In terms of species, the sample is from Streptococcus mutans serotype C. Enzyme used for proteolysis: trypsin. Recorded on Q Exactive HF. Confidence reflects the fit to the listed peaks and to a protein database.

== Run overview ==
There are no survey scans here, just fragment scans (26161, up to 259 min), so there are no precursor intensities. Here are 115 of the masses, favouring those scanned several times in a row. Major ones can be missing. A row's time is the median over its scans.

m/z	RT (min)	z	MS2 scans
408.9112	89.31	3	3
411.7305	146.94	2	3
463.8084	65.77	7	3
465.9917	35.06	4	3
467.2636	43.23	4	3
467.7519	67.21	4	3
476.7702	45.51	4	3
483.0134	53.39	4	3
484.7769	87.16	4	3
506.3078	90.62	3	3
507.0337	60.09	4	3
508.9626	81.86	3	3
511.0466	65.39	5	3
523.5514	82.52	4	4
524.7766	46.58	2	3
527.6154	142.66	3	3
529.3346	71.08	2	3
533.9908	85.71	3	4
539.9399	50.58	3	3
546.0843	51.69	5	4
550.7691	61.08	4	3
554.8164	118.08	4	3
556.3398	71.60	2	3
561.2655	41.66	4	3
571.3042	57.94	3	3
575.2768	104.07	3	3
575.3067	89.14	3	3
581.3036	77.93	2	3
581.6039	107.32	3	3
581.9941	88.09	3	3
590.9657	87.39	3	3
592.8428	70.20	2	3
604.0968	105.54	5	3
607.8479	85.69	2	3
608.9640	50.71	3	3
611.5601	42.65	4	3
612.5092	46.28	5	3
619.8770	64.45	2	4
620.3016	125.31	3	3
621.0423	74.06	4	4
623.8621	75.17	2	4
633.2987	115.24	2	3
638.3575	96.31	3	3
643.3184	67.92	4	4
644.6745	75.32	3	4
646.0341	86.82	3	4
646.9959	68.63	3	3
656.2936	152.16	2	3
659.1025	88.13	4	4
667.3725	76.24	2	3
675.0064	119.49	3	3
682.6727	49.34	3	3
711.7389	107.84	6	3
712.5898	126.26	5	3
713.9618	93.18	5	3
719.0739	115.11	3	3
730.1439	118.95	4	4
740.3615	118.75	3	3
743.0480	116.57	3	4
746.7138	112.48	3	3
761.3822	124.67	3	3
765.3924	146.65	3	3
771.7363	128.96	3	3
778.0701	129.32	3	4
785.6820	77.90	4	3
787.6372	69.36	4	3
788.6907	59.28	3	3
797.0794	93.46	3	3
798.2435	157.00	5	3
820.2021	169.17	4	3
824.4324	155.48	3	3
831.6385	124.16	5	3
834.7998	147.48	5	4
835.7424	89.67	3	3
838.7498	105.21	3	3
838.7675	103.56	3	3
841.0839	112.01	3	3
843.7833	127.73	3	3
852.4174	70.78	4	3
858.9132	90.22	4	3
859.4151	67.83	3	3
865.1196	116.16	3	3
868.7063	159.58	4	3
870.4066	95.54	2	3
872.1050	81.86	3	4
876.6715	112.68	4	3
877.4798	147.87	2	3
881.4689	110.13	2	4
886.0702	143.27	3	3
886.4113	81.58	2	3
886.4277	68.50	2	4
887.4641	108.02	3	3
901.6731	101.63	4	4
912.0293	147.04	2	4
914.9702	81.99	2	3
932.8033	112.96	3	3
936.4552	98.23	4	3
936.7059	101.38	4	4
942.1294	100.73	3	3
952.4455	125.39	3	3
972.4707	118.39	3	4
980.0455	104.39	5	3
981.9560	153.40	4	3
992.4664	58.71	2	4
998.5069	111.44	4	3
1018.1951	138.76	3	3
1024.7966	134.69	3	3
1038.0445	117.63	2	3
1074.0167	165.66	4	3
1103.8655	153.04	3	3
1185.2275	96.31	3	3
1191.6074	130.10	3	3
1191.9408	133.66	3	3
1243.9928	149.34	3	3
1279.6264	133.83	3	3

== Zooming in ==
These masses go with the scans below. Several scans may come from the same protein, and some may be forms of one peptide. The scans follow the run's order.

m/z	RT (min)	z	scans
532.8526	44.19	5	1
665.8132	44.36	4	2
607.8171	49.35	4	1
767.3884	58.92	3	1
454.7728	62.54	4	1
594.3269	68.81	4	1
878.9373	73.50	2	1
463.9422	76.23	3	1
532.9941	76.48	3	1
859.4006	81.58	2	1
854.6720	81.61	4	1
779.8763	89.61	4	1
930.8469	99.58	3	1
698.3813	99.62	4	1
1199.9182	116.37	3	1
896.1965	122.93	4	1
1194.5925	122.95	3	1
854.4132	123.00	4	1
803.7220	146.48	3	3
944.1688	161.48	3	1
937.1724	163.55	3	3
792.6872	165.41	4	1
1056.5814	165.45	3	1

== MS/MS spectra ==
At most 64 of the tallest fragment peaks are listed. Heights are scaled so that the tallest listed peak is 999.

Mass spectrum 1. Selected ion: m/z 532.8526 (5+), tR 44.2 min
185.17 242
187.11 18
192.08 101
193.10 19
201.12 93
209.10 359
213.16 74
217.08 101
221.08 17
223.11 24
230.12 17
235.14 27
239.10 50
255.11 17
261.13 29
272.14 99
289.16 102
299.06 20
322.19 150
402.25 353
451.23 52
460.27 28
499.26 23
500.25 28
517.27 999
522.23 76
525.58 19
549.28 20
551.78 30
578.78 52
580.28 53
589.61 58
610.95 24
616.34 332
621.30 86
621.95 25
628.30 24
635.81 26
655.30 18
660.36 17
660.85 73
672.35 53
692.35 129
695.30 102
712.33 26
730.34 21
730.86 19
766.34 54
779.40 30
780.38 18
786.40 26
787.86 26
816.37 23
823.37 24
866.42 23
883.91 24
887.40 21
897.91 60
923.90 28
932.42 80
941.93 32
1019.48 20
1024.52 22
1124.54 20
Ions assigned: {"289.16": "y_2", "402.25": "y_3", "517.27": "y_4", "616.34": "y_5", "779.40": "y_6", "209.10": "b_2", "322.19": "b_3", "451.23": "b_4", "580.28": "b_5", "695.30": "b_6", "766.34": "b_7", "787.86": "b_15^2+", "525.58": "b_15^3+", "816.37": "b_16^2+", "897.91": "b_17^2+", "272.14": "y_2-NH3", "499.26": "y_4-H2O", "500.25": "y_4-NH3", "932.42": "b_18-H2O^2+"}
ID: AHLEEDAGKNTHGVDGYSYVDLNR 0.99
Source protein: a variant or close relative of Aspartyl/glutamyl-tRNA(Asn/Gln) amidotransferase subunit B (gatB, Q8DSG6)

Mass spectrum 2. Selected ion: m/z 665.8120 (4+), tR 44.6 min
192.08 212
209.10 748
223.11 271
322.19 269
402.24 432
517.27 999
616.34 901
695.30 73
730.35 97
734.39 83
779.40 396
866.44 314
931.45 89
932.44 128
Same neutral mass as scan 1, at another charge and at about the same time. Shared peaks include scan 1's b_2, b_3, b_6, y_3, y_4, y_5 and y_6.
Ions assigned: {"402.24": "y_3", "517.27": "y_4", "616.34": "y_5", "779.40": "y_6", "866.44": "y_7", "209.10": "b_2", "322.19": "b_3", "695.30": "b_6", "730.35": "b_14^2+"}
ID: AHLEEDAGKNTHGVDGYSYVDLNR 0.90
Source protein: a variant or close relative of Aspartyl/glutamyl-tRNA(Asn/Gln) amidotransferase subunit B (gatB, Q8DSG6)

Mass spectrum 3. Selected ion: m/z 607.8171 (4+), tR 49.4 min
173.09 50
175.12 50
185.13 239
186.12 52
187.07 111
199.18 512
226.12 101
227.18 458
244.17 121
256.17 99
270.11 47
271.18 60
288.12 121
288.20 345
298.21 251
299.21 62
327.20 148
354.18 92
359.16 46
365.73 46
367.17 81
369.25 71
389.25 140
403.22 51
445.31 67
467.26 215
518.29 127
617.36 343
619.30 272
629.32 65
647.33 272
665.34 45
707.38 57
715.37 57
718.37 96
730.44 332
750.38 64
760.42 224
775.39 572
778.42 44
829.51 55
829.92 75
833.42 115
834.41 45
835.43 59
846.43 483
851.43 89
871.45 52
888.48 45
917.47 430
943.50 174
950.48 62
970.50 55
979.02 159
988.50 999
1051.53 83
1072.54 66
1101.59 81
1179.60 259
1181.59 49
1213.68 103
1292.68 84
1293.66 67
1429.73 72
Ions assigned: {"389.25": "y_4", "518.29": "y_5", "647.33": "y_6", "760.42": "y_7", "888.48": "y_8", "1051.53": "y_9", "1179.60": "y_11", "1292.68": "y_12", "1429.73": "y_13", "715.37": "y_13^2+", "829.92": "y_15^2+", "943.50": "y_18^2+", "629.32": "y_18^3+", "979.02": "y_19^2+", "185.13": "b_2", "871.45": "b_10", "970.50": "y_19-NH3^2+", "270.11": "TGE-H2O internal", "288.12": "TGE internal", "359.16": "ATGE internal"}
ID: IATGEAGGITQHIGAYQIEEGGKK 0.99
Source protein: Translation initiation factor IF-2 (infB, Q8DVP9)
Likely co-fragmented peptide: ILAAAGVSEDIR, charge 2, m/z 607.84; its peaks: y_1 175.12, b_2 227.18, y_2 288.20, b_3 298.21, b_4 369.25, y_5 619.30, y_6 718.37, y_7 775.39, y_8 846.43, y_9 917.47, y_10 988.50, y_11 1101.59

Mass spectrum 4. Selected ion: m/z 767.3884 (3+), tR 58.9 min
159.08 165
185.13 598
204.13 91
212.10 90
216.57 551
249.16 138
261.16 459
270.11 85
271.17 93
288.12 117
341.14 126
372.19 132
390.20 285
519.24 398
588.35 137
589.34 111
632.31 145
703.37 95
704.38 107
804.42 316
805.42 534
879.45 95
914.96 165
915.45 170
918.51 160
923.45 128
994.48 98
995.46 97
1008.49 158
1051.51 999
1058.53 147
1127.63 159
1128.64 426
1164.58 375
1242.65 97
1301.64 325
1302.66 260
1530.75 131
Against scan 3, the neutral mass is about 128.10 Da lighter. Shared peaks include that scan's b_2. Moved by the same mass: that scan's y_4 to 261.16 (y_3 here), y_5 to 390.20 (y_4 here), y_6 to 519.24 (y_5 here), y_9 to 923.45 (y_8 here), y_11 to 1051.51 (y_10 here).
Ions assigned: {"204.13": "y_2", "261.16": "y_3", "390.20": "y_4", "519.24": "y_5", "923.45": "y_8", "994.48": "y_9", "1051.51": "y_10", "1164.58": "y_11", "1301.64": "y_12", "1530.75": "y_14", "879.45": "y_17^2+", "914.96": "y_18^2+", "1058.53": "y_21^2+", "185.13": "b_2", "372.19": "y_4-H2O", "159.08": "TG internal", "270.11": "TGE-H2O internal", "288.12": "TGE internal"}
ID: IATGEAGGITQHIGAYQIEEGGK 0.99
Source protein: Translation initiation factor IF-2 (infB, Q8DVP9)

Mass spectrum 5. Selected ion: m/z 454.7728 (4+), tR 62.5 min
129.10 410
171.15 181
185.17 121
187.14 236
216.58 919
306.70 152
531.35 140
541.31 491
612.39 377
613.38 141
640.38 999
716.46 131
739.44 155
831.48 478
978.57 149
Ions assigned: {"531.35": "y_5", "716.46": "y_7", "831.48": "y_8", "978.57": "y_9", "541.31": "b_5", "640.38": "b_6", "739.44": "b_7", "129.10": "y_1-H2O", "185.17": "a_2"}
ID: VIRDGVVVFDGKLASLK 0.90
Source protein: Translation initiation factor IF-2 (infB, Q8DVP9)

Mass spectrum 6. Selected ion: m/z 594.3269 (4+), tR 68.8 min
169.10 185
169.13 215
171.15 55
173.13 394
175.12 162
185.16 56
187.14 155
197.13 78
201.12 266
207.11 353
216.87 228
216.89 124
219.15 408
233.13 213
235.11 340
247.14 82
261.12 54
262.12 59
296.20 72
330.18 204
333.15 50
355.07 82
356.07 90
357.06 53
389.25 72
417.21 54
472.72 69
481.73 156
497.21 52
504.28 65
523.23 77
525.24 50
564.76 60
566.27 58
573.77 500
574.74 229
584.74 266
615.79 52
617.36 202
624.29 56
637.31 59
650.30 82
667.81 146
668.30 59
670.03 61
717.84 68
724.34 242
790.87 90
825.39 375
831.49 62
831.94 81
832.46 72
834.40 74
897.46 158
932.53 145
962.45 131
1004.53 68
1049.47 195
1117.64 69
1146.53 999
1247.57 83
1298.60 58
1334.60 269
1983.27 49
Ions assigned: {"175.12": "y_1", "389.25": "y_3", "504.28": "y_4", "617.36": "y_5", "831.49": "y_7", "932.53": "y_8", "1117.64": "y_10", "831.94": "y_15^2+", "897.46": "y_16^2+", "1004.53": "y_18^2+", "670.03": "y_18^3+", "169.10": "b_2"}
ID: APVVTIMGHVDHGKTTLLDTLR 0.90
Source protein: Translation initiation factor IF-2 (infB, Q8DVP9)
Likely co-fragmented peptide: ISFVSTPSHTSFWER, charge 3, m/z 594.29; its peaks: b_2 201.12, y_4 637.31, y_5 724.34, y_6 825.39, y_7 962.45, y_9 1146.53, y_10 1247.57, y_11 1334.60

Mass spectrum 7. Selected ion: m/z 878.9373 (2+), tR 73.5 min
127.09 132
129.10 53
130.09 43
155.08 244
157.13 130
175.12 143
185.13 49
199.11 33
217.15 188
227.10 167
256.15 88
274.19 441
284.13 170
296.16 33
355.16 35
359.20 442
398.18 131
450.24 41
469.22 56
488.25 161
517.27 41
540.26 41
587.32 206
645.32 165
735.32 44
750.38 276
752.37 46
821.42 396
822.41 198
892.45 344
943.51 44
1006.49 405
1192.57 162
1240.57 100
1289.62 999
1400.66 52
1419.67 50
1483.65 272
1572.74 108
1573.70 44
Ions assigned: {"175.12": "y_1", "359.20": "y_3", "488.25": "y_4", "587.32": "y_5", "750.38": "y_6", "821.42": "y_7", "892.45": "y_8", "1006.49": "y_9", "1192.57": "y_10", "1289.62": "y_11", "645.32": "y_11^2+", "1572.74": "y_14", "185.13": "b_2", "1400.66": "y_12-H2O", "450.24": "b_5-H2O", "157.13": "a_2", "127.09": "GP-CO internal", "155.08": "GP internal", "199.11": "PE-CO internal", "227.10": "PE internal", "398.18": "PWN internal", "469.22": "PWNA internal", "540.26": "PWNAA internal"}
ID: AIGPEPWNAAYVEPSR 0.99
Source protein: Glycine--tRNA ligase alpha subunit (glyQ, Q8CWY6)

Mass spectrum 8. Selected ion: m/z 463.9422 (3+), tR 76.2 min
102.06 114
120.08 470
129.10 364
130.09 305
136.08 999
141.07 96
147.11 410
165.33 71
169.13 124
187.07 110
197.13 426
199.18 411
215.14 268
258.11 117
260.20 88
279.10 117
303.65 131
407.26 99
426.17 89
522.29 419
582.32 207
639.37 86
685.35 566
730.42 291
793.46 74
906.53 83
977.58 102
Ions assigned: {"147.11": "y_1", "793.46": "y_6", "906.53": "y_7", "977.58": "y_8", "582.32": "y_10^2+", "129.10": "y_1-H2O", "130.09": "y_1-NH3", "199.18": "a_2", "258.11": "GEA internal", "102.06": "immonium E", "120.08": "immonium F"}
ID: IIGEALIRETFK 0.90
Source protein: Translation initiation factor IF-2 (infB, Q8DVP9)

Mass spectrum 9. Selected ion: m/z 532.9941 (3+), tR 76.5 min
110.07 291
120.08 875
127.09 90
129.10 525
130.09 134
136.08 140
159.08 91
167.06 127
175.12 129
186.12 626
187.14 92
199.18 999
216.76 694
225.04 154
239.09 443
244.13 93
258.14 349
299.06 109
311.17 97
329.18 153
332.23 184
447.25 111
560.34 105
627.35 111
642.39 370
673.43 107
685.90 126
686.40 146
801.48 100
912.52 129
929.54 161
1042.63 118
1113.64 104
Ions assigned: {"332.23": "y_3", "447.25": "y_4", "560.34": "y_5", "673.43": "y_6", "801.48": "y_7", "929.54": "y_8", "1042.63": "y_9", "685.90": "y_13^2+", "129.10": "y_1-H2O", "130.09": "y_1-NH3", "186.12": "y_2-H2O", "912.52": "y_8-NH3", "199.18": "a_2", "258.14": "TGV internal", "329.18": "TGVA internal", "686.40": "y_13^2+ isotope"}
ID: LITGVAIQQLIDKGK 0.99
Source protein: Serine hydrolase (IGS65_003695, A0AAX1K4A0)

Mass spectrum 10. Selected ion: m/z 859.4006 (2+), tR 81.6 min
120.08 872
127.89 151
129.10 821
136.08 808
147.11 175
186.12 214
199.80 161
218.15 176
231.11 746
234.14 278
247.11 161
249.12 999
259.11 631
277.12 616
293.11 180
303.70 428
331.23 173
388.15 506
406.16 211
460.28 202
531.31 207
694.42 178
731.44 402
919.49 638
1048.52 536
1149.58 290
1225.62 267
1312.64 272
Ions assigned: {"147.11": "y_1", "218.15": "y_2", "331.23": "y_3", "460.28": "y_4", "531.31": "y_5", "731.44": "y_7", "919.49": "y_9", "1048.52": "y_10", "1149.58": "y_11", "1312.64": "y_12", "277.12": "b_2", "406.16": "b_3", "129.10": "y_1-H2O", "259.11": "b_2-H2O", "388.15": "b_3-H2O", "249.12": "a_2", "293.11": "EY internal", "120.08": "immonium F", "136.08": "immonium Y"}
ID: EFEYTEGMTVAEIAK 0.99
Source protein: Translation initiation factor IF-2 (infB, Q8DVP9)

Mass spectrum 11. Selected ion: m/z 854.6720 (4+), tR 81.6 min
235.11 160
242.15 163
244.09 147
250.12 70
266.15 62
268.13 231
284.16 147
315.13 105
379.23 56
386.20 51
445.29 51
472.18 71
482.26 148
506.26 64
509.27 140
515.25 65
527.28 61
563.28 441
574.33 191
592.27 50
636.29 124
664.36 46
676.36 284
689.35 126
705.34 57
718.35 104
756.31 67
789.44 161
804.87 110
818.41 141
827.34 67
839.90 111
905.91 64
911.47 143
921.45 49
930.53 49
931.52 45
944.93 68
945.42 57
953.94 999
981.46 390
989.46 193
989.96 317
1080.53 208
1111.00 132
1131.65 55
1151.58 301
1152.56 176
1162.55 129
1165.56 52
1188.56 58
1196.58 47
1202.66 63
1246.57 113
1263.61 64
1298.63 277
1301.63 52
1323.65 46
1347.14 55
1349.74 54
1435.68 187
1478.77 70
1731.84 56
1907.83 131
Ions assigned: {"445.29": "y_4", "574.33": "y_5", "689.35": "y_6", "818.41": "y_7", "981.46": "y_8", "1080.53": "y_9", "1151.58": "y_10", "1298.63": "y_11", "1435.68": "y_12", "718.35": "y_12^2+", "839.90": "y_15^2+", "953.94": "y_17^2+", "636.29": "y_17^3+", "989.46": "y_18^2+", "1111.00": "y_20^2+", "1246.57": "y_23^2+", "242.15": "b_3", "527.28": "b_6", "944.93": "y_17-H2O^2+", "945.42": "y_17-NH3^2+", "509.27": "b_6-H2O", "244.09": "NE internal", "266.15": "PVS-H2O internal", "284.16": "PVS internal", "315.13": "NEA internal", "386.20": "TGLN internal", "472.18": "PMAGD internal", "482.26": "PSTPV internal", "989.96": "y_18^2+ isotope"}
ID: VAAPSTPVSITGLNEAPMAGDHFAVYEDEKAAR with an M+1 precursor 0.99
Source protein: Translation initiation factor IF-2 (infB, Q8DVP9)

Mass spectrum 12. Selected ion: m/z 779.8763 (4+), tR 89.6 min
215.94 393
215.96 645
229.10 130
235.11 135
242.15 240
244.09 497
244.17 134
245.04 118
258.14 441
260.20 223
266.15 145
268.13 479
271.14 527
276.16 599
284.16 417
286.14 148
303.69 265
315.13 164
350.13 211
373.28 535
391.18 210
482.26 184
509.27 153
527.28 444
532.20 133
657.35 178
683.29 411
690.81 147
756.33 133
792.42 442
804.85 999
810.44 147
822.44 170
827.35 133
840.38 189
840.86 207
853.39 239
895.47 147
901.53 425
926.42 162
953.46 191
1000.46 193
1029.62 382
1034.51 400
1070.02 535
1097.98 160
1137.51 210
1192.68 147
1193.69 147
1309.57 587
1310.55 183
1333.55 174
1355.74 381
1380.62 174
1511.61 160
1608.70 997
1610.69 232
Ions assigned: {"276.16": "y_2", "391.18": "y_3", "683.29": "y_5", "853.39": "y_7", "1000.46": "y_8", "1137.51": "y_9", "1309.57": "y_11", "1380.62": "y_12", "690.81": "y_12^2+", "756.33": "y_13^2+", "1608.70": "y_14", "804.85": "y_14^2+", "840.38": "y_15^2+", "242.15": "b_3", "527.28": "b_6", "810.44": "b_9", "258.14": "y_2-H2O", "509.27": "b_6-H2O", "792.42": "b_9-H2O", "229.10": "PM internal", "244.09": "NE internal", "266.15": "PVS-H2O internal", "268.13": "PST-H2O internal", "284.16": "PVS internal", "286.14": "PST internal", "315.13": "NEA internal", "482.26": "PSTPV internal"}
ID: VAAPSTPVSITGLNEAPMAGDHFAVYEDEK 0.90
Source protein: Translation initiation factor IF-2 (infB, Q8DVP9)

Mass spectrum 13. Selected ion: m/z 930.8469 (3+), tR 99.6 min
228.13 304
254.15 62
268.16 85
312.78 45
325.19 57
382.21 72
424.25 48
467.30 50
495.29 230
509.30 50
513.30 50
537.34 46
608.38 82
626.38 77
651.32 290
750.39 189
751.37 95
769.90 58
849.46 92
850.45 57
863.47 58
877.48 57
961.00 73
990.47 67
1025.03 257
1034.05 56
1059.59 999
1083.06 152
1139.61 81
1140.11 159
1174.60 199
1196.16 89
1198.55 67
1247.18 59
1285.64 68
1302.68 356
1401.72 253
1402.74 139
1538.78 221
Ions assigned: {"651.32": "y_6", "750.39": "y_7", "849.46": "y_8", "1059.59": "y_10", "1174.60": "y_11", "1302.68": "y_12", "1401.72": "y_13", "1538.78": "y_14", "769.90": "y_14^2+", "1083.06": "y_20^2+", "1139.61": "y_21^2+", "1196.16": "y_22^2+", "228.13": "b_3", "513.30": "b_6", "626.38": "b_7", "1285.64": "y_12-NH3", "961.00": "y_18-NH3^2+", "1025.03": "y_19-NH3^2+", "382.21": "b_5-H2O", "495.29": "b_6-H2O", "608.38": "b_7-H2O", "1140.11": "y_21^2+ isotope"}
ID: GAVATLLVQQGTLHVQDPIVVGNTFGR 0.90
Source protein: Translation initiation factor IF-2 (infB, Q8DVP9)

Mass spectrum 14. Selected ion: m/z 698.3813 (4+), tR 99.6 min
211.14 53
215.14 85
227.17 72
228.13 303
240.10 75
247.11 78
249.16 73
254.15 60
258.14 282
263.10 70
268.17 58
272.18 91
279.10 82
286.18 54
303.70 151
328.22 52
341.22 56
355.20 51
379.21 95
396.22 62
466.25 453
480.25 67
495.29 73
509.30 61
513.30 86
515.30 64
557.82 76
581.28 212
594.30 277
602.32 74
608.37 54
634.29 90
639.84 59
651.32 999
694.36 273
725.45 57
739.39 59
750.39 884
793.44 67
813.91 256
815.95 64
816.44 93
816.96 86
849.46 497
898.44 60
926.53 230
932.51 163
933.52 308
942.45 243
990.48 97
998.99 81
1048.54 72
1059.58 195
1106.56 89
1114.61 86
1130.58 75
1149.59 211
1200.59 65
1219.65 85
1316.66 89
Same neutral mass as scan 13, at another charge and at about the same time. Recurring here: scan 13's b_3, b_6, y_6, y_7, y_8 and y_10.
Ions assigned: {"379.21": "y_3", "480.25": "y_4", "594.30": "y_5", "651.32": "y_6", "750.39": "y_7", "849.46": "y_8", "1059.58": "y_10", "228.13": "b_3", "513.30": "b_6", "725.45": "b_8", "634.29": "y_6-NH3", "495.29": "b_6-H2O", "608.37": "b_7-H2O", "211.14": "PI internal", "215.14": "TL internal", "227.17": "LL internal", "268.17": "ATL-H2O internal", "286.18": "ATL internal", "328.22": "TLL internal", "341.22": "LVQ internal"}
ID: GAVATLLVQQGTLHVQDPIVVGNTFGR 0.90
Source protein: Translation initiation factor IF-2 (infB, Q8DVP9)

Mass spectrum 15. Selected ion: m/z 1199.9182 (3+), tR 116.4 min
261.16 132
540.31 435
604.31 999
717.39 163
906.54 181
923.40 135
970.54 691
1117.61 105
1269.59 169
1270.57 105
Ions assigned: {"604.31": "y_5", "717.39": "y_6", "970.54": "y_9", "1117.61": "y_10", "261.16": "b_2", "1269.59": "b_12", "540.31": "y_5-CH4SO", "906.54": "y_9-CH4SO"}
ID: IFSPAPAHFGEDPNANTNIVDWSFPGVLPVM(+15.99)NK 0.60 or anything else 0.40
Source protein: Aspartyl/glutamyl-tRNA(Asn/Gln) amidotransferase subunit B (gatB, Q8DSG6), if the peptide is right

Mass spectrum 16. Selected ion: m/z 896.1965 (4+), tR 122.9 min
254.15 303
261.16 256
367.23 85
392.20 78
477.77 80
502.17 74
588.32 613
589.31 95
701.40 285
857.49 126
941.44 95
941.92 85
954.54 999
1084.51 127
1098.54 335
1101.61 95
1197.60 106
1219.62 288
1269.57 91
Ions assigned: {"392.20": "y_3", "588.32": "y_5", "701.40": "y_6", "857.49": "y_8", "954.54": "y_9", "477.77": "y_9^2+", "1101.61": "y_10", "261.16": "b_2", "1269.57": "b_12", "254.15": "PGV internal", "367.23": "PGVL internal"}
ID: IFSPAPAHFGEDPNANTNIVDWSFPGVLPVMNK 0.90
Source protein: Aspartyl/glutamyl-tRNA(Asn/Gln) amidotransferase subunit B (gatB, Q8DSG6)

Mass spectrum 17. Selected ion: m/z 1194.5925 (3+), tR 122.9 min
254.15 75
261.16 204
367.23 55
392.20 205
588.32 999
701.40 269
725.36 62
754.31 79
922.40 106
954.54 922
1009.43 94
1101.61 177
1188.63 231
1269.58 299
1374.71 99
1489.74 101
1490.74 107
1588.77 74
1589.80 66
The same neutral mass as scan 16, at another charge and at about the same time. Shared peaks include that scan's b_2, b_12, y_3, y_5, y_6, y_9 and y_10.
Ions assigned: {"392.20": "y_3", "588.32": "y_5", "701.40": "y_6", "954.54": "y_9", "1101.61": "y_10", "1188.63": "y_11", "1374.71": "y_12", "1489.74": "y_13", "261.16": "b_2", "1269.58": "b_12", "254.15": "PGV internal", "367.23": "PGVL internal", "1490.74": "y_13 isotope"}
ID: IFSPAPAHFGEDPNANTNIVDWSFPGVLPVMNK 0.90
Source protein: Aspartyl/glutamyl-tRNA(Asn/Gln) amidotransferase subunit B (gatB, Q8DSG6)

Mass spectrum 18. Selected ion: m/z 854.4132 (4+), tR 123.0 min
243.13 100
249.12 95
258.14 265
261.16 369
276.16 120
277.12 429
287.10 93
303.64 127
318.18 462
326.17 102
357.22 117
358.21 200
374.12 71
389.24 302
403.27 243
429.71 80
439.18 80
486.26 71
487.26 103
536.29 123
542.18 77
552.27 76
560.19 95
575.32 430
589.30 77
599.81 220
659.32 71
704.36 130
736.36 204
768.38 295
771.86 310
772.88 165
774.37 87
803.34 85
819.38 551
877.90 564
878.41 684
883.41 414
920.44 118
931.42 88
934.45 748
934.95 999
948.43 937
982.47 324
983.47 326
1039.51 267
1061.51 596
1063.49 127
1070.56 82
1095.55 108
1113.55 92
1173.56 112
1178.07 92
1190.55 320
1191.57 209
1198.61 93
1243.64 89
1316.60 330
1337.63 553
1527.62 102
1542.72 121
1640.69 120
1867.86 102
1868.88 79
Ions assigned: {"276.16": "y_2", "389.24": "y_3", "575.32": "y_4", "704.36": "y_5", "819.38": "y_6", "948.43": "y_7", "1061.51": "y_8", "1190.55": "y_9", "1337.63": "y_10", "774.37": "y_12^2+", "357.22": "b_3", "1316.60": "b_11", "1542.72": "b_13", "771.86": "b_13^2+", "877.90": "b_15^2+", "1867.86": "b_16", "934.45": "b_16^2+", "1039.51": "b_18^2+", "258.14": "y_2-H2O", "931.42": "y_7-NH3", "243.13": "EI internal", "249.12": "FE-CO internal", "261.16": "IF internal", "277.12": "FE internal", "326.17": "PDL internal", "358.21": "PIF internal", "439.18": "PEPD internal", "487.26": "PIFE internal", "878.41": "b_15^2+ isotope", "934.95": "b_16^2+ isotope"}
ID: VKEGSADYRYFPEPDLPIFEIEDEWIEK 0.99
Source protein: Aspartyl/glutamyl-tRNA(Asn/Gln) amidotransferase subunit B (gatB, Q8DSG6)

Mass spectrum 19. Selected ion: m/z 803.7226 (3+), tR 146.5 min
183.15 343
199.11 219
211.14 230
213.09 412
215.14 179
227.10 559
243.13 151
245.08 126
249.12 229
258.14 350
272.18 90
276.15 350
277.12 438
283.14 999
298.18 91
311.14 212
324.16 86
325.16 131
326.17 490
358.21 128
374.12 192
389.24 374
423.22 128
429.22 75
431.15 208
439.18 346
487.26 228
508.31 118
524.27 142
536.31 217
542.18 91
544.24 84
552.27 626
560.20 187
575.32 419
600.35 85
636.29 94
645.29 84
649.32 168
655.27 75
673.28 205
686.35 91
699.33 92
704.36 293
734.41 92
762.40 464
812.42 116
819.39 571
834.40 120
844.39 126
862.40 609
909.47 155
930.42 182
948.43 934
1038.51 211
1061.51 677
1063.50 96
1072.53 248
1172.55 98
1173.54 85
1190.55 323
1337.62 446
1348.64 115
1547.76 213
Relative to scan 18, this peptide measures about 1005.48 Da lighter. The peaks in common include scan 18's y_3, y_4, y_5, y_6, y_7, y_8, y_9 and y_10. Shifted by that mass: that scan's b_16 to 862.40 (b_7 here).
Ions assigned: {"276.15": "y_2", "389.24": "y_3", "575.32": "y_4", "704.36": "y_5", "819.39": "y_6", "948.43": "y_7", "1061.51": "y_8", "1190.55": "y_9", "1337.62": "y_10", "1547.76": "y_12", "311.14": "b_2", "862.40": "b_7", "1072.53": "b_9", "1348.64": "b_11", "258.14": "y_2-H2O", "686.35": "y_5-H2O", "930.42": "y_7-H2O", "1172.55": "y_9-H2O", "1173.54": "y_9-NH3", "844.39": "b_7-H2O", "283.14": "a_2", "834.40": "a_7", "183.15": "LP-CO internal", "199.11": "PE-CO internal", "211.14": "LP internal", "213.09": "PD internal", "215.14": "EI-CO internal", "227.10": "PE internal", "243.13": "EI internal", "245.08": "ED internal", "249.12": "FE-CO internal", "277.12": "FE internal", "324.16": "PEP internal", "326.17": "PDL internal", "358.21": "PIF internal", "374.12": "EDE internal", "423.22": "PDLP internal", "429.22": "EWI internal", "431.15": "DEW internal", "439.18": "PEPD internal", "536.31": "PDLPI internal", "544.24": "DEWI internal", "552.27": "PEPDL internal", "560.20": "EDEW internal", "649.32": "PEPDLP internal"}
ID: YFPEPDLPIFEIEDEWIEK 0.99
Source protein: Aspartyl/glutamyl-tRNA(Asn/Gln) amidotransferase subunit B (gatB, Q8DSG6)

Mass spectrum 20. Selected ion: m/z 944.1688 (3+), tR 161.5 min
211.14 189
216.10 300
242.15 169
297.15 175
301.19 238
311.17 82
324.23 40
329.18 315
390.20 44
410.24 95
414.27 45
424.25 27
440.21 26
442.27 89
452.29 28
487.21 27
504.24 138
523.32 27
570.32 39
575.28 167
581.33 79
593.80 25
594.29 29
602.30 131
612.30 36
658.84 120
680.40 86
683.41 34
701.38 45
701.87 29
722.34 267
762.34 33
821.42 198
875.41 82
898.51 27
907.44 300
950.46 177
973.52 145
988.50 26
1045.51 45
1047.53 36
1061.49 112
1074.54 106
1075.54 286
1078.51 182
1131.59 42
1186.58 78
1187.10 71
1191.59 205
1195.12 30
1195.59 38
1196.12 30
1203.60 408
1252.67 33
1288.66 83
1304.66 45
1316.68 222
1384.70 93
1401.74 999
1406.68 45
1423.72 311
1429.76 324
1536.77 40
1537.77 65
Ions assigned: {"390.20": "y_3", "504.24": "y_4", "575.28": "y_5", "722.34": "y_6", "821.42": "y_7", "950.46": "y_8", "1078.51": "y_9", "1191.59": "y_10", "1401.74": "y_12", "701.38": "y_12^2+", "1074.54": "y_19^2+", "1195.12": "y_21^2+", "216.10": "b_3", "329.18": "b_4", "442.27": "b_5", "570.32": "b_6", "683.41": "b_7", "907.44": "b_9", "1075.54": "b_11", "1203.60": "b_12", "1316.68": "b_13", "1429.76": "b_14", "487.21": "y_4-NH3", "1061.49": "y_9-NH3", "1384.70": "y_12-NH3", "311.17": "b_4-H2O", "424.25": "b_5-H2O", "1186.58": "b_12-NH3", "301.19": "a_4", "414.27": "a_5", "211.14": "LP internal", "242.15": "IQ internal", "297.15": "PAQ internal", "324.23": "LLP internal", "410.24": "PAQL internal", "452.29": "QLLP internal", "523.32": "PAQLL internal", "581.33": "PIIQE internal", "680.40": "PIIQEV internal"}
ID: SAGLIQISDPAQLLPIIQEVFANNEK and a sodium ion in place of a proton (+21.982 Da), position not fixed by the fragments 0.90
Source protein: Aspartyl/glutamyl-tRNA(Asn/Gln) amidotransferase subunit B (gatB, Q8DSG6)

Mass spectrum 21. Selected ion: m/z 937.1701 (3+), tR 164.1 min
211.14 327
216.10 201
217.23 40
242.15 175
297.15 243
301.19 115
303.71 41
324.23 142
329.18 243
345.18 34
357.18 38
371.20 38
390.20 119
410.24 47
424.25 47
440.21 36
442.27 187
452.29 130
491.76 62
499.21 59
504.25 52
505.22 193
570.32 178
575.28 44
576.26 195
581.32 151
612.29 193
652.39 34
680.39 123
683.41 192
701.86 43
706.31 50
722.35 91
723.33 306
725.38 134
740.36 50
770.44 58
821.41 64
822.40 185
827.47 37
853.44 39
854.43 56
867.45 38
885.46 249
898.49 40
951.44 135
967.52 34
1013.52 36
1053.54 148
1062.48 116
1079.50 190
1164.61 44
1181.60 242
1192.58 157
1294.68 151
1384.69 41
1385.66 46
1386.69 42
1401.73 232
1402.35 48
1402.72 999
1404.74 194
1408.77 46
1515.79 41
Relative to scan 20, this peptide measures about 21.00 Da lighter. Shared peaks include scan 20's b_3, b_4, b_5, b_6, b_7 and y_3.
Ions assigned: {"390.20": "y_3", "505.22": "y_4", "576.26": "y_5", "723.33": "y_6", "822.40": "y_7", "951.44": "y_8", "1079.50": "y_9", "1192.58": "y_10", "1402.72": "y_12", "701.86": "y_12^2+", "1515.79": "y_13", "216.10": "b_3", "329.18": "b_4", "442.27": "b_5", "570.32": "b_6", "683.41": "b_7", "770.44": "b_8", "885.46": "b_9", "1053.54": "b_11", "1181.60": "b_12", "1294.68": "b_13", "706.31": "y_6-NH3", "1062.48": "y_9-NH3", "1384.69": "y_12-H2O", "424.25": "b_5-H2O", "867.45": "b_9-H2O", "1164.61": "b_12-NH3", "301.19": "a_4", "211.14": "LP internal", "242.15": "IQ internal", "297.15": "PAQ internal", "324.23": "LLP internal", "357.18": "QEV internal", "410.24": "PAQL internal", "452.29": "QLLP internal", "504.25": "QEVF internal", "581.32": "PIIQE internal", "680.39": "PIIQEV internal"}
ID: SAGLIQISDPAQLLPIIQEVFAN(+0.98)NEK 0.95
Source protein: Aspartyl/glutamyl-tRNA(Asn/Gln) amidotransferase subunit B (gatB, Q8DSG6)

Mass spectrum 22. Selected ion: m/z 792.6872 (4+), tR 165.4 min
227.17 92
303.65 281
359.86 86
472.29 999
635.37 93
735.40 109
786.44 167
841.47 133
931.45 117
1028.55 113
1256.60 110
Ions assigned: {"472.29": "y_4", "786.44": "y_7", "635.37": "y_11^2+", "735.40": "y_13^2+", "841.47": "y_15^2+", "931.45": "b_8", "1256.60": "b_11-H2O", "227.17": "LL internal"}
ID: FGQNIEELLETVLLVAEIQELKADPTVR 0.60 or anything else 0.40
Source protein: Translation initiation factor IF-2 (infB, Q8DVP9), if the peptide is right

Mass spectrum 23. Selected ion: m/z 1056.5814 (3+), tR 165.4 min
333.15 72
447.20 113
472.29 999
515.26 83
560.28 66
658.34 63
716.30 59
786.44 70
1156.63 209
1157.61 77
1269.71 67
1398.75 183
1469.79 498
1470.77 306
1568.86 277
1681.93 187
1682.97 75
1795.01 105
Ions assigned: {"472.29": "y_4", "658.34": "y_6", "786.44": "y_7", "1156.63": "y_10", "1269.71": "y_11", "1398.75": "y_12", "1469.79": "y_13", "1568.86": "y_14", "1681.93": "y_15", "1795.01": "y_16", "333.15": "b_3", "447.20": "b_4", "560.28": "b_5"}
ID: FGQNIEELLETVLLVAEIQELKADPTVR 0.90
Source protein: Translation initiation factor IF-2 (infB, Q8DVP9)

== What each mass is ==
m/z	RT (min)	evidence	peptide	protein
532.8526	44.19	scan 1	AHLEEDAGKNTHGVDGYSYVDLNR	a variant or close relative of gatB
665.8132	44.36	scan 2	AHLEEDAGKNTHGVDGYSYVDLNR	a variant or close relative of gatB
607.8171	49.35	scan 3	IATGEAGGITQHIGAYQIEEGGKK	infB
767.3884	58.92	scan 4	IATGEAGGITQHIGAYQIEEGGK	infB
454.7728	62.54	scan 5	VIRDGVVVFDGKLASLK	infB
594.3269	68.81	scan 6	APVVTIMGHVDHGKTTLLDTLR	infB
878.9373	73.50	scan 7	AIGPEPWNAAYVEPSR	glyQ
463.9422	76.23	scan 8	IIGEALIRETFK	infB
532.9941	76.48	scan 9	LITGVAIQQLIDKGK	Serine hydrolase (A0AAX1K4A0)
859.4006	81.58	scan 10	EFEYTEGMTVAEIAK	infB
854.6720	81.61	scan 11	VAAPSTPVSITGLNEAPMAGDHFAVYEDEKAAR with an M+1 precursor	infB
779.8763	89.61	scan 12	VAAPSTPVSITGLNEAPMAGDHFAVYEDEK	infB
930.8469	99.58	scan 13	GAVATLLVQQGTLHVQDPIVVGNTFGR	infB
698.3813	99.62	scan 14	GAVATLLVQQGTLHVQDPIVVGNTFGR	infB
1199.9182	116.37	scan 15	IFSPAPAHFGEDPNANTNIVDWSFPGVLPVM(+15.99)NK (uncertain)	gatB, if the peptide is right
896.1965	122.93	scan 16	IFSPAPAHFGEDPNANTNIVDWSFPGVLPVMNK	gatB
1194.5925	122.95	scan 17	IFSPAPAHFGEDPNANTNIVDWSFPGVLPVMNK	gatB
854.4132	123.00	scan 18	VKEGSADYRYFPEPDLPIFEIEDEWIEK	gatB
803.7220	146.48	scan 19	YFPEPDLPIFEIEDEWIEK	gatB
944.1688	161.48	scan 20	SAGLIQISDPAQLLPIIQEVFANNEK, carrying a sodium ion in place of a proton (+21.982 Da) at an undetermined site	gatB
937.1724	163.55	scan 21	SAGLIQISDPAQLLPIIQEVFAN(+0.98)NEK	gatB
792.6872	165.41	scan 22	FGQNIEELLETVLLVAEIQELKADPTVR (uncertain)	infB, if the peptide is right
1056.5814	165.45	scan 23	FGQNIEELLETVLLVAEIQELKADPTVR	infB

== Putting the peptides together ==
- Scans 1, 2, 16, 17, 18, 19, 20 and 21: 5 peptides of Aspartyl/glutamyl-tRNA(Asn/Gln) amidotransferase subunit B (gatB, Q8DSG6) or of its close relatives. Scan 15 may belong here too.
- Scans 3, 4, 5, 6, 8, 10, 11, 12, 13, 14 and 23: 10 peptides of Translation initiation factor IF-2 (infB, Q8DVP9). These scans cover residues 334-348, 420-441, 445-468, 566-593, 608-634, 648-680, 823-834 and 859-875 of its 916 residues. Scan 22 may belong here too.